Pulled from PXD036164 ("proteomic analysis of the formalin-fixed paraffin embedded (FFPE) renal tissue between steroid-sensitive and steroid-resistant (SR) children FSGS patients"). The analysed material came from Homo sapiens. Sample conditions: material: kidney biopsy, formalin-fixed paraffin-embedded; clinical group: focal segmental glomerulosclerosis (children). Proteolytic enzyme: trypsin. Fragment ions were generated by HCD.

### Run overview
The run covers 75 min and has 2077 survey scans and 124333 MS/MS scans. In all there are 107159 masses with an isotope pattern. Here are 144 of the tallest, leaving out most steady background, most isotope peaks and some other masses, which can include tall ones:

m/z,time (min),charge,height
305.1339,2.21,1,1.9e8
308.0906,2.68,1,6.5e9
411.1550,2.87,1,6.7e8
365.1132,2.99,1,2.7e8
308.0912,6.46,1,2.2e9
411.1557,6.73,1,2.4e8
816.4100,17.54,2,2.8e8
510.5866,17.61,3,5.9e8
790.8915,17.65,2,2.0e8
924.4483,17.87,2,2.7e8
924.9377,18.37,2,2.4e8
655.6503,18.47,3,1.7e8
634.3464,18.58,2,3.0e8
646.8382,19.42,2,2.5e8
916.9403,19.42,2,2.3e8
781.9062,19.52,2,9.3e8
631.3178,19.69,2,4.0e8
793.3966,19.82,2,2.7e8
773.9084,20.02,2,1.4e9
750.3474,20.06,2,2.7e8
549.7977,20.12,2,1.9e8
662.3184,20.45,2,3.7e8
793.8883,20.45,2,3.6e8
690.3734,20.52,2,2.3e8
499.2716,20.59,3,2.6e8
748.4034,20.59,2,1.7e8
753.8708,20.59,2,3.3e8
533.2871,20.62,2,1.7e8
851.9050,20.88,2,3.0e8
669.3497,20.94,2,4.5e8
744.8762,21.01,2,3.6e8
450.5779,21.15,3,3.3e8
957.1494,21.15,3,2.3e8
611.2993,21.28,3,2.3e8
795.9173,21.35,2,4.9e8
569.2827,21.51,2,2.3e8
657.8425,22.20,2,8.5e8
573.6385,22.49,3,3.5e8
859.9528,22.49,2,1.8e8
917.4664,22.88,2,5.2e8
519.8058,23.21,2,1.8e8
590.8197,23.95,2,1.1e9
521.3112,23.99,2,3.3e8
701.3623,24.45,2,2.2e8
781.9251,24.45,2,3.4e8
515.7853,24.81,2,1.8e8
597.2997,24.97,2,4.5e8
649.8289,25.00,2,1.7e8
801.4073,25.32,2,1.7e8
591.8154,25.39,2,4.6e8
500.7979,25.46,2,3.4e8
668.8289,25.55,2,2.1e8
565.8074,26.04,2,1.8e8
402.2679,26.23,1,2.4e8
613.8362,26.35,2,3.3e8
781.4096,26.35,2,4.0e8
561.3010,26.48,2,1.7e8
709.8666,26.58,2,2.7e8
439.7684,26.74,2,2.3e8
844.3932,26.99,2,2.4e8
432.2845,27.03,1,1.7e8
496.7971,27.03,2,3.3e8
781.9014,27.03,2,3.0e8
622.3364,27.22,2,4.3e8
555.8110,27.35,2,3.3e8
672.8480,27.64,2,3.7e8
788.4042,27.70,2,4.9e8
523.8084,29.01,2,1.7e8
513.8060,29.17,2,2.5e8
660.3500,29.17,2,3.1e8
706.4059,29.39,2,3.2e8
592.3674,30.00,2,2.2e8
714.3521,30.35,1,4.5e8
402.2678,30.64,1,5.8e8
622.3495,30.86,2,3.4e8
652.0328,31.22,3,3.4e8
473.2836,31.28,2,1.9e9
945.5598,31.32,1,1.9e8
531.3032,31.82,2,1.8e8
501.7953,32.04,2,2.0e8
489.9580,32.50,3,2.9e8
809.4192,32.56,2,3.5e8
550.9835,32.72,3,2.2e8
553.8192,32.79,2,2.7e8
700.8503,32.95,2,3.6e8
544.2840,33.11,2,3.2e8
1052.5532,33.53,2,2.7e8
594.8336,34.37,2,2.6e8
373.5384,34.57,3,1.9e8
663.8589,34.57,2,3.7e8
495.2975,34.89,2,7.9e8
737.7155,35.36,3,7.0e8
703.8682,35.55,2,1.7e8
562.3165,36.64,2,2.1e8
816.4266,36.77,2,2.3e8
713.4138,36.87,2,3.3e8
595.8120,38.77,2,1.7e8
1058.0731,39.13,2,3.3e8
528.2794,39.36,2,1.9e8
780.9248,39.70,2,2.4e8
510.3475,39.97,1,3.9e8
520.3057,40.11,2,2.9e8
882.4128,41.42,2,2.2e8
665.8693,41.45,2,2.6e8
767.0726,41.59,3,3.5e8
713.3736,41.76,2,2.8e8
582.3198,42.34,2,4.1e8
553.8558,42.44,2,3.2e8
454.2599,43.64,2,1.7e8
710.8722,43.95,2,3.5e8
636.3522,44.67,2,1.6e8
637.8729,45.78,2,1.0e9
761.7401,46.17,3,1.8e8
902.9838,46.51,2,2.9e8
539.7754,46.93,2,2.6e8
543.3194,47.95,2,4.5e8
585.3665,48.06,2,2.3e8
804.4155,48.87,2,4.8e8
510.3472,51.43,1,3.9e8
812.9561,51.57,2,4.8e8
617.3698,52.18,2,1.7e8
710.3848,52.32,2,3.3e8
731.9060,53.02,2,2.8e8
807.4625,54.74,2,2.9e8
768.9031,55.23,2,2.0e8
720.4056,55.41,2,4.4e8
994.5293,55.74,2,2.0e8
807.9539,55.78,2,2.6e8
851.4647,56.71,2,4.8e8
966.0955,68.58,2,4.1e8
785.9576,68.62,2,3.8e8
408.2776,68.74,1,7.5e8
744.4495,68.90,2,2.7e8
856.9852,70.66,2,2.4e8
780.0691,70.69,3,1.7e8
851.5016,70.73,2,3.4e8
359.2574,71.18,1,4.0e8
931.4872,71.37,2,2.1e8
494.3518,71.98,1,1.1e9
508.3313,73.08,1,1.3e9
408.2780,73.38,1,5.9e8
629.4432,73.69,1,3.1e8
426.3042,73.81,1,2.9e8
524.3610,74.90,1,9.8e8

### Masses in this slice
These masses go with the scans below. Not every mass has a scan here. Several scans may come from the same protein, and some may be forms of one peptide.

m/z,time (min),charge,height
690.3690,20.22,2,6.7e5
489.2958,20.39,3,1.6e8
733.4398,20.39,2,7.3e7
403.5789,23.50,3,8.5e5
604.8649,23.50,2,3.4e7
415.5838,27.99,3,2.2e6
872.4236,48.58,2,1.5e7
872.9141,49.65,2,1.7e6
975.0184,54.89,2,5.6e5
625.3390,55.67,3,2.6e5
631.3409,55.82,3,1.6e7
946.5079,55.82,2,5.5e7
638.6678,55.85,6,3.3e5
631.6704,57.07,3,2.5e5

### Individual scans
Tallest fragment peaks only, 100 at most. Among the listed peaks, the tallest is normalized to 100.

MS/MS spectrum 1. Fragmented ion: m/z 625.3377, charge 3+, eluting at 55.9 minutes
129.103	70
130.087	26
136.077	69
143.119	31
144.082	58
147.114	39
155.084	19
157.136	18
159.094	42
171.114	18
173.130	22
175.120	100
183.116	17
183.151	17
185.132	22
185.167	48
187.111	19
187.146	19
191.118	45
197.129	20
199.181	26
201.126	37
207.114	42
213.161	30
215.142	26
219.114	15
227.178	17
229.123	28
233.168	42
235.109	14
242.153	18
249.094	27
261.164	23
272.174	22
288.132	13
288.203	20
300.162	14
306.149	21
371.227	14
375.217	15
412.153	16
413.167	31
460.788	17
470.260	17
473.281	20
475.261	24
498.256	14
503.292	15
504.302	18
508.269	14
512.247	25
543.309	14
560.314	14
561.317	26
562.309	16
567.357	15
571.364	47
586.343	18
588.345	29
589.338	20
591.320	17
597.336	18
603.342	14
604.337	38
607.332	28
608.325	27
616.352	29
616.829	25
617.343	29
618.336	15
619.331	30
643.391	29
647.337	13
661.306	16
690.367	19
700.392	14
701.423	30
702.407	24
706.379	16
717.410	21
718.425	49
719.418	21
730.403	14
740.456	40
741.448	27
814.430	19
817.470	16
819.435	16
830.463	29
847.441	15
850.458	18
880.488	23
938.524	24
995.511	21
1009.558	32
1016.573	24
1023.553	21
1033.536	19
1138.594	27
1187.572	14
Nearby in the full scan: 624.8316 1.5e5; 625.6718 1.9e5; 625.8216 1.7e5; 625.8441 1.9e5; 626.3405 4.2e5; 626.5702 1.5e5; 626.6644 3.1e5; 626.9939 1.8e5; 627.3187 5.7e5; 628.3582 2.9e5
Likeliest peptide: AFTGFIVEAD(-18.01)TPGIQIGR (prob. 60%) / AFTGFIVEADT(-18.01)PGIQIGR (prob. 15%) / AFT(-18.01)GFIVEADTPGIQIGR (prob. 10%) / anything else (prob. 15%)
Localization is not certain.
Ion assignments, taking the likeliest candidate: 175.120 y1, 473.281 y4, 643.391 y6, 740.456 y7, 938.524 y9, 1009.558 y10, 1138.594 y11, 619.331 y12^2+, 219.114 b2, 819.435 y16-H2O^2+, 847.441 b8-H2O, 191.118 a2

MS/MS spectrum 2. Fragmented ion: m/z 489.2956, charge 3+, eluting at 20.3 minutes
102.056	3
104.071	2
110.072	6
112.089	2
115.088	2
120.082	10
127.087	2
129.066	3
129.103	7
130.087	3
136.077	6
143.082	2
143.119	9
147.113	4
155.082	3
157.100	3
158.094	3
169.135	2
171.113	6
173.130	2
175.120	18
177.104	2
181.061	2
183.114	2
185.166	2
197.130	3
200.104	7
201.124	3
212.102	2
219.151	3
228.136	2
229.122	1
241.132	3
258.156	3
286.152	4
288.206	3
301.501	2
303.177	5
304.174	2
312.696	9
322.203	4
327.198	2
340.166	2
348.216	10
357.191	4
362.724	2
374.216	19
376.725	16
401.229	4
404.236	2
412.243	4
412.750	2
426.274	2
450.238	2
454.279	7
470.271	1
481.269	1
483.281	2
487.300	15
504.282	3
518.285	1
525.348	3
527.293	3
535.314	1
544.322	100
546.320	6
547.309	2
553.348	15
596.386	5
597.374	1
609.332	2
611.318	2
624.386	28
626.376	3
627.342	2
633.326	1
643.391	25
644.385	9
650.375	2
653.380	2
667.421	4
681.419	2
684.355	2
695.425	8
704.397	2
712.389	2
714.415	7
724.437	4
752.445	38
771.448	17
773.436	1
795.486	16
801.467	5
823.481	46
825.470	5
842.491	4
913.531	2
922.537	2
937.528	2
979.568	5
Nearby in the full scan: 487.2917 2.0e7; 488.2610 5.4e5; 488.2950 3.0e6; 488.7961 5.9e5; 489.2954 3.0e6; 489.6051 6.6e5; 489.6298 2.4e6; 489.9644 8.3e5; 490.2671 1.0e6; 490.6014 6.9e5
Likeliest peptide: TRPVVAAGAVGLAQR (prob. 99%)
Ion assignments: 175.120 y1, 303.177 y2, 374.216 y3, 487.300 y4, 544.322 y5, 643.391 y6, 322.203 y6^2+, 771.448 y8, 842.491 y9, 913.531 y10, 258.156 b2, 454.279 b4, 553.348 b5, 624.386 b6, 312.696 b6^2+, 695.425 b7, 348.216 b7^2+, 752.445 b8, 376.725 b8^2+, 823.481 b9, 412.243 b9^2+, 922.537 b10, 979.568 b11, 158.094 y1-NH3, 286.152 y2-NH3, 357.191 y3-NH3, 470.271 y4-NH3, 527.293 y5-NH3, 825.470 y9-NH3, 241.132 b2-NH3, 596.386 a6, 795.486 a9, 483.281 precursor-H2O^3+, 115.088 int. AA-CO, 129.066 int. AG, 129.103 int. VG-CO, 143.082 int. AA, 143.119 int. VA-CO, 157.100 int. VG, 169.135 int. PV-CO, 171.113 int. VA, 197.130 int. PV, 200.104 int. AQ, 228.136 int. GAV

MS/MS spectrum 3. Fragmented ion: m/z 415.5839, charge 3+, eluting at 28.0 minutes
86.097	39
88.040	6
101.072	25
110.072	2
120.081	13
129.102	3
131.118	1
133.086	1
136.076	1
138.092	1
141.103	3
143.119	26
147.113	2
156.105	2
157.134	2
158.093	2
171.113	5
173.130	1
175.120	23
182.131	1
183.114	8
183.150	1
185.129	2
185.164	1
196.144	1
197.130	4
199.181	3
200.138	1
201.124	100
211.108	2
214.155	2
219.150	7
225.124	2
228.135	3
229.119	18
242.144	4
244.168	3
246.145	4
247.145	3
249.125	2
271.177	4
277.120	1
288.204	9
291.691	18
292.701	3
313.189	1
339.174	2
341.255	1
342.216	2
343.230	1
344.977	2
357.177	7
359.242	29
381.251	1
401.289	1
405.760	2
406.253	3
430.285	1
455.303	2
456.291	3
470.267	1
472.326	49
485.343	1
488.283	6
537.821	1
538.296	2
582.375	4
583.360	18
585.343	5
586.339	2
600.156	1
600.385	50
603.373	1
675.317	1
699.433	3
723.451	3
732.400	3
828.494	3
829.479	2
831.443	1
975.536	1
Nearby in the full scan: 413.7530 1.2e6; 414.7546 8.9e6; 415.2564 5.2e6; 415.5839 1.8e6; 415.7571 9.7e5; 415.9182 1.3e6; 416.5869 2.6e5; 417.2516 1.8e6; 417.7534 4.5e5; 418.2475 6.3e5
Likeliest peptide: GIVFEDVK(+14.02)VPK (prob. 65%) / SGRSRVLEALR with an M+1 precursor (prob. 15%) / anything else (prob. 20%)
Different peptides fit this precursor.
Ion assignments, taking the likeliest candidate: 147.113 y1, 244.168 y2, 343.230 y3, 485.343 y4, 699.433 y6, 828.494 y7, 975.536 y8, 488.283 y8^2+, 537.821 y9^2+, 171.113 b2, 129.102 y1-H2O, 585.343 y10-H2O^2+, 143.119 a2, 86.097 immonium L/I, 88.040 immonium D, 120.081 immonium F

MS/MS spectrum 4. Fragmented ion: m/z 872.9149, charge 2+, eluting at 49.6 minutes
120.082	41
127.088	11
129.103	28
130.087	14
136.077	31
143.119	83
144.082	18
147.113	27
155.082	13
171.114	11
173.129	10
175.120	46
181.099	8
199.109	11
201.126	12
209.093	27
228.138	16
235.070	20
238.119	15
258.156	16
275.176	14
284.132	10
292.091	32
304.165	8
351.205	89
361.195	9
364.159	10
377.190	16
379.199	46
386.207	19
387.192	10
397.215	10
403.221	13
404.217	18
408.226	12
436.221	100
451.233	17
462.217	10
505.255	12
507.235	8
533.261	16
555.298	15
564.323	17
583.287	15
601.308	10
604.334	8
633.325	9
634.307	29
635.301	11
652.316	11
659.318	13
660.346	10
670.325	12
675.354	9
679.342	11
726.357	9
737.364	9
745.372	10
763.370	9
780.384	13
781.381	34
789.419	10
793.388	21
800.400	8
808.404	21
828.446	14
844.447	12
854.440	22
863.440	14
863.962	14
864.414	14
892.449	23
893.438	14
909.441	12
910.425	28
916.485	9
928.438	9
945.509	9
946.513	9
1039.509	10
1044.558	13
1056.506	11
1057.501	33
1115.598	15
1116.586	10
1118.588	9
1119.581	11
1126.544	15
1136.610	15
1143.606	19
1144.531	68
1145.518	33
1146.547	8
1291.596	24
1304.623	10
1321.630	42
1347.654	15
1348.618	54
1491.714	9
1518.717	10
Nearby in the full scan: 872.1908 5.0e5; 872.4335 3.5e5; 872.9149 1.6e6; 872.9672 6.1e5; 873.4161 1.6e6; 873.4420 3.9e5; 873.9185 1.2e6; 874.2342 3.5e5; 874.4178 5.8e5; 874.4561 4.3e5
Likeliest peptide: EPGLGFSFEFTEQ(+0.98)QK (prob. 80%) / EPGLGFSFEFTEQQ(+0.98)K (prob. 15%)
Localization is not certain.
Ion assignments, taking the likeliest candidate: 147.113 y1, 275.176 y2, 404.217 y3, 533.261 y4, 634.307 y5, 781.381 y6, 910.425 y7, 1057.501 y8, 1144.531 y9, 1291.596 y10, 1348.618 y11, 1518.717 y13, 808.404 y14^2+, 284.132 b3, 397.215 b4, 601.308 b6, 129.103 y1-H2O, 130.087 y1-NH3, 386.207 y3-H2O, 387.192 y3-NH3, 763.370 y6-H2O, 209.093 b2-H2O, 379.199 b4-H2O, 436.221 b5-H2O, 583.287 b6-H2O, 670.325 b7-H2O, 199.109 a2, 864.414 precursor-NH3^2+, 228.138 int. GLG, 120.082 immonium F

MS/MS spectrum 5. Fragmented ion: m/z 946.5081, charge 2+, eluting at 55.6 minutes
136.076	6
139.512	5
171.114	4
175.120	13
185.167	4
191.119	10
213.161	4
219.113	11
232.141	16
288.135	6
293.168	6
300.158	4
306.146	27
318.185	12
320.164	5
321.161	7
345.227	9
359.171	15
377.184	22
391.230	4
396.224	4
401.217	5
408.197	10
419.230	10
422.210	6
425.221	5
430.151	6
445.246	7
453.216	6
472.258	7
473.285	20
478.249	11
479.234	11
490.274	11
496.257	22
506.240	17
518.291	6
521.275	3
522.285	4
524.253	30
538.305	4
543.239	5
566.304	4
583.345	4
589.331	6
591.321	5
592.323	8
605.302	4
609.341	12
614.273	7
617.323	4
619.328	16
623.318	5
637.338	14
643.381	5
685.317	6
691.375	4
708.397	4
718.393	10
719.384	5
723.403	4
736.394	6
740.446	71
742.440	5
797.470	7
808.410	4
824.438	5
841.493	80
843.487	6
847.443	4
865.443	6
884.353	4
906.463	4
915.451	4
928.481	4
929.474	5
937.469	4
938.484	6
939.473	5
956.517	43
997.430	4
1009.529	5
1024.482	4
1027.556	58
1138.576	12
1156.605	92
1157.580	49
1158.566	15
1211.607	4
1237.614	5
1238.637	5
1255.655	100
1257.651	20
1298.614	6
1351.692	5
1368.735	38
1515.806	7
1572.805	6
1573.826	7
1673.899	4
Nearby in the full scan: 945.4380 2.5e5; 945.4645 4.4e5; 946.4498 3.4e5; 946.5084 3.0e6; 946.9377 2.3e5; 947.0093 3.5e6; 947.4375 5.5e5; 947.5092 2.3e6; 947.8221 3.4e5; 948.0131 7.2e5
Likeliest peptide: AFTGFIVEADTPGIQIGR (prob. 99%)
Ion assignments: 175.120 y1, 232.141 y2, 345.227 y3, 473.285 y4, 643.381 y6, 740.446 y7, 841.493 y8, 956.517 y9, 1027.556 y10, 1156.605 y11, 1255.655 y12, 1368.735 y13, 1515.806 y14, 1673.899 y16, 219.113 b2, 320.164 b3, 377.184 b4, 524.253 b5, 637.338 b6, 736.394 b7, 865.443 b8, 723.403 y7-NH3, 1009.529 y10-H2O, 1138.576 y11-H2O, 1238.637 y12-NH3, 359.171 b4-H2O, 506.240 b5-H2O, 619.328 b6-H2O, 718.393 b7-H2O, 847.443 b8-H2O, 191.119 a2, 496.257 a5, 609.341 a6, 171.114 int. GI, 185.167 int. IV-CO, 213.161 int. IV, 288.135 int. FTG-H2O, 300.158 int. VEA, 306.146 int. FTG, 318.185 int. GFI, 396.224 int. PGIQ, 419.230 int. TGFI, 453.216 int. FTGF

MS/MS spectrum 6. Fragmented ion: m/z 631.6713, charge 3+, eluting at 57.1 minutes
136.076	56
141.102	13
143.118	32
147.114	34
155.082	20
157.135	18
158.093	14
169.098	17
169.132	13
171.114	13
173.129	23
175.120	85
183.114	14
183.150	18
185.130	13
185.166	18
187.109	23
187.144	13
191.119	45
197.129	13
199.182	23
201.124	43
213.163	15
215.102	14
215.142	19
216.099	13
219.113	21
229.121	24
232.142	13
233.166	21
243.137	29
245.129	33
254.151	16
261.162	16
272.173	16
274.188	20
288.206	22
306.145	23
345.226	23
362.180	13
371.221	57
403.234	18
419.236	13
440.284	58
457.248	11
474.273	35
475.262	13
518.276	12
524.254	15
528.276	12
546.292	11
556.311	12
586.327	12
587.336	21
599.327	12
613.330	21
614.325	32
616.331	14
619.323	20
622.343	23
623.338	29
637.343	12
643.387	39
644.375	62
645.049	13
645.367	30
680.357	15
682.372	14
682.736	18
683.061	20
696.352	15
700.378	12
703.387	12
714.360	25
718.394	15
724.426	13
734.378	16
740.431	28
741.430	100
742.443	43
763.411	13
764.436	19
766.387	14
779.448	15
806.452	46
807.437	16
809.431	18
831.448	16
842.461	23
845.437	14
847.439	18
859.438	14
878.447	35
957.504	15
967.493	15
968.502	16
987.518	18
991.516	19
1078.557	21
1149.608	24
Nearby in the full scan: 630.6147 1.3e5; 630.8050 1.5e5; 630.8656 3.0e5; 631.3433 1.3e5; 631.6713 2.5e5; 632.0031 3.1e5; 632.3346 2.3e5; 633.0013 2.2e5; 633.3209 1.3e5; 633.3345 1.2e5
Against scan 5, this peptide measures about 0.99 Da heavier. Recurring here: that scan's b2, b5, b6, y1, y2 and y3. Shifted by that mass: that scan's y4 to 474.273, y6 to 644.375, y7 to 741.430, y9 to 957.504.
Likeliest peptide: AFTGFIVEADTPGIQ(+0.98)IGR (prob. 99%)
Ion assignments: 175.120 y1, 232.142 y2, 345.226 y3, 474.273 y4, 644.375 y6, 741.430 y7, 371.221 y7^2+, 957.504 y9, 219.113 b2, 524.254 b5, 637.343 b6, 158.093 y1-NH3, 457.248 y4-NH3, 229.121 y4-NH3^2+, 619.323 b6-H2O, 718.394 b7-H2O, 847.439 b8-H2O, 191.119 a2, 306.145 int. FTG

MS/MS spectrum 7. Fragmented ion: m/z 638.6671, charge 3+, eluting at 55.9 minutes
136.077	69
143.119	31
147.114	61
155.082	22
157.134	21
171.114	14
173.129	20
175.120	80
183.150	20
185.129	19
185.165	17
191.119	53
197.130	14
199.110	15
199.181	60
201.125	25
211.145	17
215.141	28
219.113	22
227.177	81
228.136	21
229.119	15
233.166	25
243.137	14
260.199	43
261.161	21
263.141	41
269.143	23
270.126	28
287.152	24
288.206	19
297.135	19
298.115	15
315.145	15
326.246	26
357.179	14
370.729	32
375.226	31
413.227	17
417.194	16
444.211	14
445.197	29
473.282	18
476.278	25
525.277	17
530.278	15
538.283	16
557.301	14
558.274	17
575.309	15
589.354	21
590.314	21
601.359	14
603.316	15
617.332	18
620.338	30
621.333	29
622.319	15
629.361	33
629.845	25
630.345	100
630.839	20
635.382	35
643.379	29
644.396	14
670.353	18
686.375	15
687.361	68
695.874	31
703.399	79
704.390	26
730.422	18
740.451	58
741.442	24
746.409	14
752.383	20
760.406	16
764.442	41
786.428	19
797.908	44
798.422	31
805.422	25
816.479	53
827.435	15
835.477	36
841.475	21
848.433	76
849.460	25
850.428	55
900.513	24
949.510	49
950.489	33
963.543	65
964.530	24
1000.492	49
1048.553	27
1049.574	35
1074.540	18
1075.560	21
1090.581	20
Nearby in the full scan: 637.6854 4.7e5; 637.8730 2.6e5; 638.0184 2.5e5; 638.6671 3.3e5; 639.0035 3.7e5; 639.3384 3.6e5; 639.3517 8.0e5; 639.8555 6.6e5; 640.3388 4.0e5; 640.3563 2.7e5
Likeliest peptide: AFTGFIVEADTPGIQIGR, carrying a sodium ion in place of a proton (+21.982 Da) at an undetermined site (prob. 35%) / anything else (prob. 65%)
Ion assignments: 175.120 y1, 473.282 y4, 643.379 y6, 740.451 y7, 370.729 y7^2+, 841.475 y8, 695.874 y13^2+, 797.908 y15^2+, 848.433 y16^2+, 219.113 b2, 687.361 y13-NH3^2+, 760.406 y14-H2O^2+, 191.119 a2

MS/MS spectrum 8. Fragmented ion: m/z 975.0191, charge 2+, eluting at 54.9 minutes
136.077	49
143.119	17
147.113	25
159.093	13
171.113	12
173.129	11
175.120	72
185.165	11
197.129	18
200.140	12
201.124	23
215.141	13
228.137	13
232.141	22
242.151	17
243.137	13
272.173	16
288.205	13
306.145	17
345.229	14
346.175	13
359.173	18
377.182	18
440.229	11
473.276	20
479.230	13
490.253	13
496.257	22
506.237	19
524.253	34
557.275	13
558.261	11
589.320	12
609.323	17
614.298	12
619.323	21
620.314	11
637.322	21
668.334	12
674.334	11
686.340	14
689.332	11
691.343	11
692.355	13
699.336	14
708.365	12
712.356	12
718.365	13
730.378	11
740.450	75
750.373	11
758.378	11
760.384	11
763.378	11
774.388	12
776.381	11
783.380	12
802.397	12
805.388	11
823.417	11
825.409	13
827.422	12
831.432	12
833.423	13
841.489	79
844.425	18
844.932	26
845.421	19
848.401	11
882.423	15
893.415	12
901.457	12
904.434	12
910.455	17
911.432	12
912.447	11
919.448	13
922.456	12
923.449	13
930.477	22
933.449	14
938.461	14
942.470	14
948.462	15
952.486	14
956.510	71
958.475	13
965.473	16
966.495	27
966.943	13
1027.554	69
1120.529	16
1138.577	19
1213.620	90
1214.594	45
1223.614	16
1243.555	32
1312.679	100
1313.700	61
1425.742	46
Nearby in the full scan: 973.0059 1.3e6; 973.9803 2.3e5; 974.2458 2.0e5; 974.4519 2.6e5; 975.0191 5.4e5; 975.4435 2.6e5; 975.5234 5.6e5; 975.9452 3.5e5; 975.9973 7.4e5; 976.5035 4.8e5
Against scan 5, this peptide measures about 57.02 Da heavier. Recurring here: that scan's y1, y2, y3, y4, y7, y8, y9 and y10. Shifted by that mass: scan 5's b8 to 922.456, y11 to 1213.620, y12 to 1312.679, y13 to 1425.742.
Likeliest peptide: AFTGFIVE(+57.02)ADTPGIQIGR (prob. 90%)
Ion assignments: 175.120 y1, 232.141 y2, 345.229 y3, 473.276 y4, 740.450 y7, 841.489 y8, 956.510 y9, 1027.554 y10, 1213.620 y11, 1312.679 y12, 1425.742 y13, 377.182 b4, 524.253 b5, 637.322 b6, 922.456 b8, 930.477 y17-H2O^2+, 359.173 b4-H2O, 506.237 b5-H2O, 619.323 b6-H2O, 496.257 a5, 966.495 precursor-NH3^2+, 143.119 int. GI-CO, 171.113 int. GI, 242.151 int. IQ, 306.145 int. FTG

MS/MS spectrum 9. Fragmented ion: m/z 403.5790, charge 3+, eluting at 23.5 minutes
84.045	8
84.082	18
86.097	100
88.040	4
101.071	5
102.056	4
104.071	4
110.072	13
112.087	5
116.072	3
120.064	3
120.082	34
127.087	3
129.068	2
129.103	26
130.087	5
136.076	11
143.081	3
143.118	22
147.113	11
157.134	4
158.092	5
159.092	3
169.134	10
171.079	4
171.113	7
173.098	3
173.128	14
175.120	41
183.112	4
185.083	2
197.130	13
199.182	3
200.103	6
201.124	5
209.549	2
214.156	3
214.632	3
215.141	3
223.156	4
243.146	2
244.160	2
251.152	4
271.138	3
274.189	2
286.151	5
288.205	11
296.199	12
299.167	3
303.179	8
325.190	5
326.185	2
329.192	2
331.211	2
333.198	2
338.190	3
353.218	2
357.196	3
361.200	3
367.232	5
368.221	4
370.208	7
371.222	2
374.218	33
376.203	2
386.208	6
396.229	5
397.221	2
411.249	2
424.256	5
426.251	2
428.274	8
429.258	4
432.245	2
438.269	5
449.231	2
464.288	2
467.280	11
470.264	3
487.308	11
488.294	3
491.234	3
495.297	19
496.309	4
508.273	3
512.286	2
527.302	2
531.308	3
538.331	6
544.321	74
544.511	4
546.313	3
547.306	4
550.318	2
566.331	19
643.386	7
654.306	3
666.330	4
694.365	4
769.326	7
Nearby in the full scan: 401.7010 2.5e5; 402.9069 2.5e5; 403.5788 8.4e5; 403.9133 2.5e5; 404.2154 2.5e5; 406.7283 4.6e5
Against scan 2, this peptide measures about 257.15 Da lighter. The peaks in common include that scan's y1, y2, y3, y4, y5 and y6. Moved by the same mass: that scan's b4 to 197.130 (b2 here), b5 to 296.199 (b3 here), b6 to 367.232 (b4 here), b7 to 438.269 (b5 here), b8 to 495.297 (b6 here).
Likeliest peptide: PVVAAGAVGLAQR (prob. 99%)
Ion assignments: 175.120 y1, 303.179 y2, 374.218 y3, 487.308 y4, 544.321 y5, 643.386 y6, 197.130 b2, 296.199 b3, 367.232 b4, 438.269 b5, 495.297 b6, 566.331 b7, 158.092 y1-NH3, 286.151 y2-NH3, 470.264 y4-NH3, 527.302 y5-NH3, 169.134 a2, 143.081 int. AA, 143.118 int. VA-CO, 171.113 int. VA, 200.103 int. AQ, 370.208 int. GLAQ, 84.045 immonium Q-NH3, 86.097 immonium L/I, 101.071 immonium Q, 112.087 immonium R-NH3

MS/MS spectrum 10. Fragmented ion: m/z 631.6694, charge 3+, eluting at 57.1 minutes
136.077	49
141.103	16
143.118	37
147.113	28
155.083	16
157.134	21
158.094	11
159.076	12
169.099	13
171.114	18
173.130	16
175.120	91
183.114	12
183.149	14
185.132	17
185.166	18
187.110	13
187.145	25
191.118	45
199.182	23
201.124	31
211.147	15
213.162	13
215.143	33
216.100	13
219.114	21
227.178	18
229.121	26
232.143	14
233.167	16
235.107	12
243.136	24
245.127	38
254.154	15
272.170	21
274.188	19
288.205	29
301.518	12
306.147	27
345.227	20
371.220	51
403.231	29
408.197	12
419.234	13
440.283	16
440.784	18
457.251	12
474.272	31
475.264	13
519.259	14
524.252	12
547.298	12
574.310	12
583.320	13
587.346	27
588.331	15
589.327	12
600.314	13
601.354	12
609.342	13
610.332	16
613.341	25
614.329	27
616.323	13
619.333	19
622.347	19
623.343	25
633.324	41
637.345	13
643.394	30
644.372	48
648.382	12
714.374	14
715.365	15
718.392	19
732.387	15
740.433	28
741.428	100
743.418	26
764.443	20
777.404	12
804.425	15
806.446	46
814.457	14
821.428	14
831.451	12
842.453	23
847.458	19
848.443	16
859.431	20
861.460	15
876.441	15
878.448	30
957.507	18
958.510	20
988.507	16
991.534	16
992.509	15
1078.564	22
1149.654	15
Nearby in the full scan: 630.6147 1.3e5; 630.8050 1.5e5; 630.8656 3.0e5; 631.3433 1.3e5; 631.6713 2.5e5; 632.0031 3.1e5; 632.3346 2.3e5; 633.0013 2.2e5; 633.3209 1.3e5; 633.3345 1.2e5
Same precursor as scan 6 and at about the same time. Shared peaks include scan 6's y1, y2, y3, y4, y6, y7, y7^2+ and y9.
Likeliest peptide: AFTGFIVEADTPGIQ(+0.98)IGR (prob. 99%)
Ion assignments: 175.120 y1, 232.143 y2, 345.227 y3, 474.272 y4, 587.346 y5, 644.372 y6, 741.428 y7, 371.220 y7^2+, 957.507 y9, 219.114 b2, 524.252 b5, 637.345 b6, 158.094 y1-NH3, 457.251 y4-NH3, 229.121 y4-NH3^2+, 619.333 b6-H2O, 718.392 b7-H2O, 191.118 a2, 609.342 a6, 306.147 int. FTG, 419.234 int. TGFI, 958.510 y9 M+1

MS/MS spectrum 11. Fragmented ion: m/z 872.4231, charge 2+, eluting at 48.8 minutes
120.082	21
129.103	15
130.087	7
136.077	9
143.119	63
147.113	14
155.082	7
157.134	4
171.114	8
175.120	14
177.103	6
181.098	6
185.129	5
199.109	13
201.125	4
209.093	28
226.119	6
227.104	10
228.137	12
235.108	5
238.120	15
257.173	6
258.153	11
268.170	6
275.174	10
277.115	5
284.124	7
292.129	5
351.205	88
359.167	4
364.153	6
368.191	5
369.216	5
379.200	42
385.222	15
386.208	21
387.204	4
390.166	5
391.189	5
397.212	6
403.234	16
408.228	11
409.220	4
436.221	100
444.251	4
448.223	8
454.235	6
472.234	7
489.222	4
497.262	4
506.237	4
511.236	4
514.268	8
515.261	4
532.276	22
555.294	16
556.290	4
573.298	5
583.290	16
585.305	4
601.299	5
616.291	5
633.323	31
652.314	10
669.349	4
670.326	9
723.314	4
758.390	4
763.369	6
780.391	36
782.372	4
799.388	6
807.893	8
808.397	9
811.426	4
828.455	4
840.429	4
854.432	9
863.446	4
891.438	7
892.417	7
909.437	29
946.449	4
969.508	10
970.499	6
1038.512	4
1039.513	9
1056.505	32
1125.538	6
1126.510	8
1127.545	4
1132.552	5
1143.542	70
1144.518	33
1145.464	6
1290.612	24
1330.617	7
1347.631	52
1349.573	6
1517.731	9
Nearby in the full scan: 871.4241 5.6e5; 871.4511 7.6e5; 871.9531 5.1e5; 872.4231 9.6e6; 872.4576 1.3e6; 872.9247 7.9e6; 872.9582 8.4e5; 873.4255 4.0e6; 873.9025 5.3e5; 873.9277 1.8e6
Likeliest peptide: EPGLGFSFEFTEQQK (prob. 99%)
Ion assignments: 147.113 y1, 275.174 y2, 403.234 y3, 532.276 y4, 633.323 y5, 780.391 y6, 909.437 y7, 1056.505 y8, 1143.542 y9, 1290.612 y10, 1347.631 y11, 1517.731 y13, 807.893 y14^2+, 227.104 b2, 284.124 b3, 397.212 b4, 454.235 b5, 601.299 b6, 129.103 y1-H2O, 130.087 y1-NH3, 385.222 y3-H2O, 386.208 y3-NH3, 514.268 y4-H2O, 616.291 y5-NH3, 763.369 y6-NH3, 891.438 y7-H2O, 892.417 y7-NH3, 1038.512 y8-H2O, 1125.538 y9-H2O, 1126.510 y9-NH3, 1330.617 y11-NH3, 799.388 y14-NH3^2+, 209.093 b2-H2O, 379.200 b4-H2O, 436.221 b5-H2O, 583.290 b6-H2O, 670.326 b7-H2O, 946.449 b9-H2O, 199.109 a2, 369.216 a4, 143.119 int. GL-CO, 155.082 int. PG, 171.114 int. GL, 228.137 int. GLG, 235.108 int. FS, 268.170 int. PGL, 292.129 int. GFS, 364.153 int. SFE, 120.082 immonium F, 808.397 y14^2+ M+1

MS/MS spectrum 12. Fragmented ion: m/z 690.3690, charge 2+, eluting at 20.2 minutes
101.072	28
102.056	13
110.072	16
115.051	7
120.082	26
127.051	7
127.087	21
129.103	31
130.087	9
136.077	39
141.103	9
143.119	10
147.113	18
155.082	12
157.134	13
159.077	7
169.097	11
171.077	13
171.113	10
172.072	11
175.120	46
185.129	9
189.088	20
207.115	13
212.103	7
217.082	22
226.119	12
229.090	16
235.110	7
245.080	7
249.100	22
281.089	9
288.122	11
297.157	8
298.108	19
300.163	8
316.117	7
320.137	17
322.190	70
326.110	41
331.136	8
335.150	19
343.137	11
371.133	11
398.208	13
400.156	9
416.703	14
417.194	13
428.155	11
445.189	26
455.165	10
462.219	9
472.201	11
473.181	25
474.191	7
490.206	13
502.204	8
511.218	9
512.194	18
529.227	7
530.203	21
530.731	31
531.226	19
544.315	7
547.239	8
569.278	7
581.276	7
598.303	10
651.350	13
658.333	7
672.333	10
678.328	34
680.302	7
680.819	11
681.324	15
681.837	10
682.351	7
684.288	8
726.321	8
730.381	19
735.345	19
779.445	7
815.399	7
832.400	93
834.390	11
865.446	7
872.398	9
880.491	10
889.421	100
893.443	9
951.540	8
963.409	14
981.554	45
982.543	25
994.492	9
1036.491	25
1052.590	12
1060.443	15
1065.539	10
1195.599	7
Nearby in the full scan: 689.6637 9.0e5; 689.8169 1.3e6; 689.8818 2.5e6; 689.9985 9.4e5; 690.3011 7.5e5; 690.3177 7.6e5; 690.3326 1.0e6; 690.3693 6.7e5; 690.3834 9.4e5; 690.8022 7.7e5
Likeliest peptide: ALDEATKYALER (prob. 85%) / anything else (prob. 15%)
Ion assignments: 175.120 y1, 651.350 y5, 779.445 y6, 880.491 y7, 1195.599 y10, 598.303 y10^2+, 185.129 b2, 157.134 a2, 102.056 immonium E, 136.077 immonium Y

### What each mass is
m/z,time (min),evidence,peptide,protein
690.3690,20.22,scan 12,ALDEATKYALER,ACADM
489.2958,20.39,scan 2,TRPVVAAGAVGLAQR,ACADM
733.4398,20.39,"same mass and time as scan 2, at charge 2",TRPVVAAGAVGLAQR,ACADM
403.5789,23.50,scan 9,PVVAAGAVGLAQR,ACADM
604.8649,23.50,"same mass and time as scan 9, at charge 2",PVVAAGAVGLAQR,ACADM
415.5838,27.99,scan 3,GIVFEDVK(+14.02)VPK (uncertain),"ACADM, if the peptide is right"
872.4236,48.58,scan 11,EPGLGFSFEFTEQQK,ACADM
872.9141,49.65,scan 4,EPGLGFSFEFTEQ(+0.98)QK (site uncertain),ACADM
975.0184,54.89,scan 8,AFTGFIVE(+57.02)ADTPGIQIGR,ACADM
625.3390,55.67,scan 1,AFTGFIVEAD(-18.01)TPGIQIGR (site uncertain),ACADM
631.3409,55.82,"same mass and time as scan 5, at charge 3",AFTGFIVEADTPGIQIGR,ACADM
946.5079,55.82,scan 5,AFTGFIVEADTPGIQIGR,ACADM
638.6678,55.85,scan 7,AFTGFIVEADTPGIQIGR + a sodium ion in place of a proton (+21.982 Da) (site open) (only a guess),"ACADM, if the peptide is right"
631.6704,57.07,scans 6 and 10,AFTGFIVEADTPGIQ(+0.98)IGR,ACADM

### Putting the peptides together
- Scans 1, 2, 4, 5, 6, 8, 9, 10, 11 and 12: 5 peptides of Medium-chain specific acyl-CoA dehydrogenase, mitochondrial (ACADM, P11310). These scans cover residues 32-46, 218-235 and 280-306 of its 421 residues. Scans 3 and 7 may belong here too.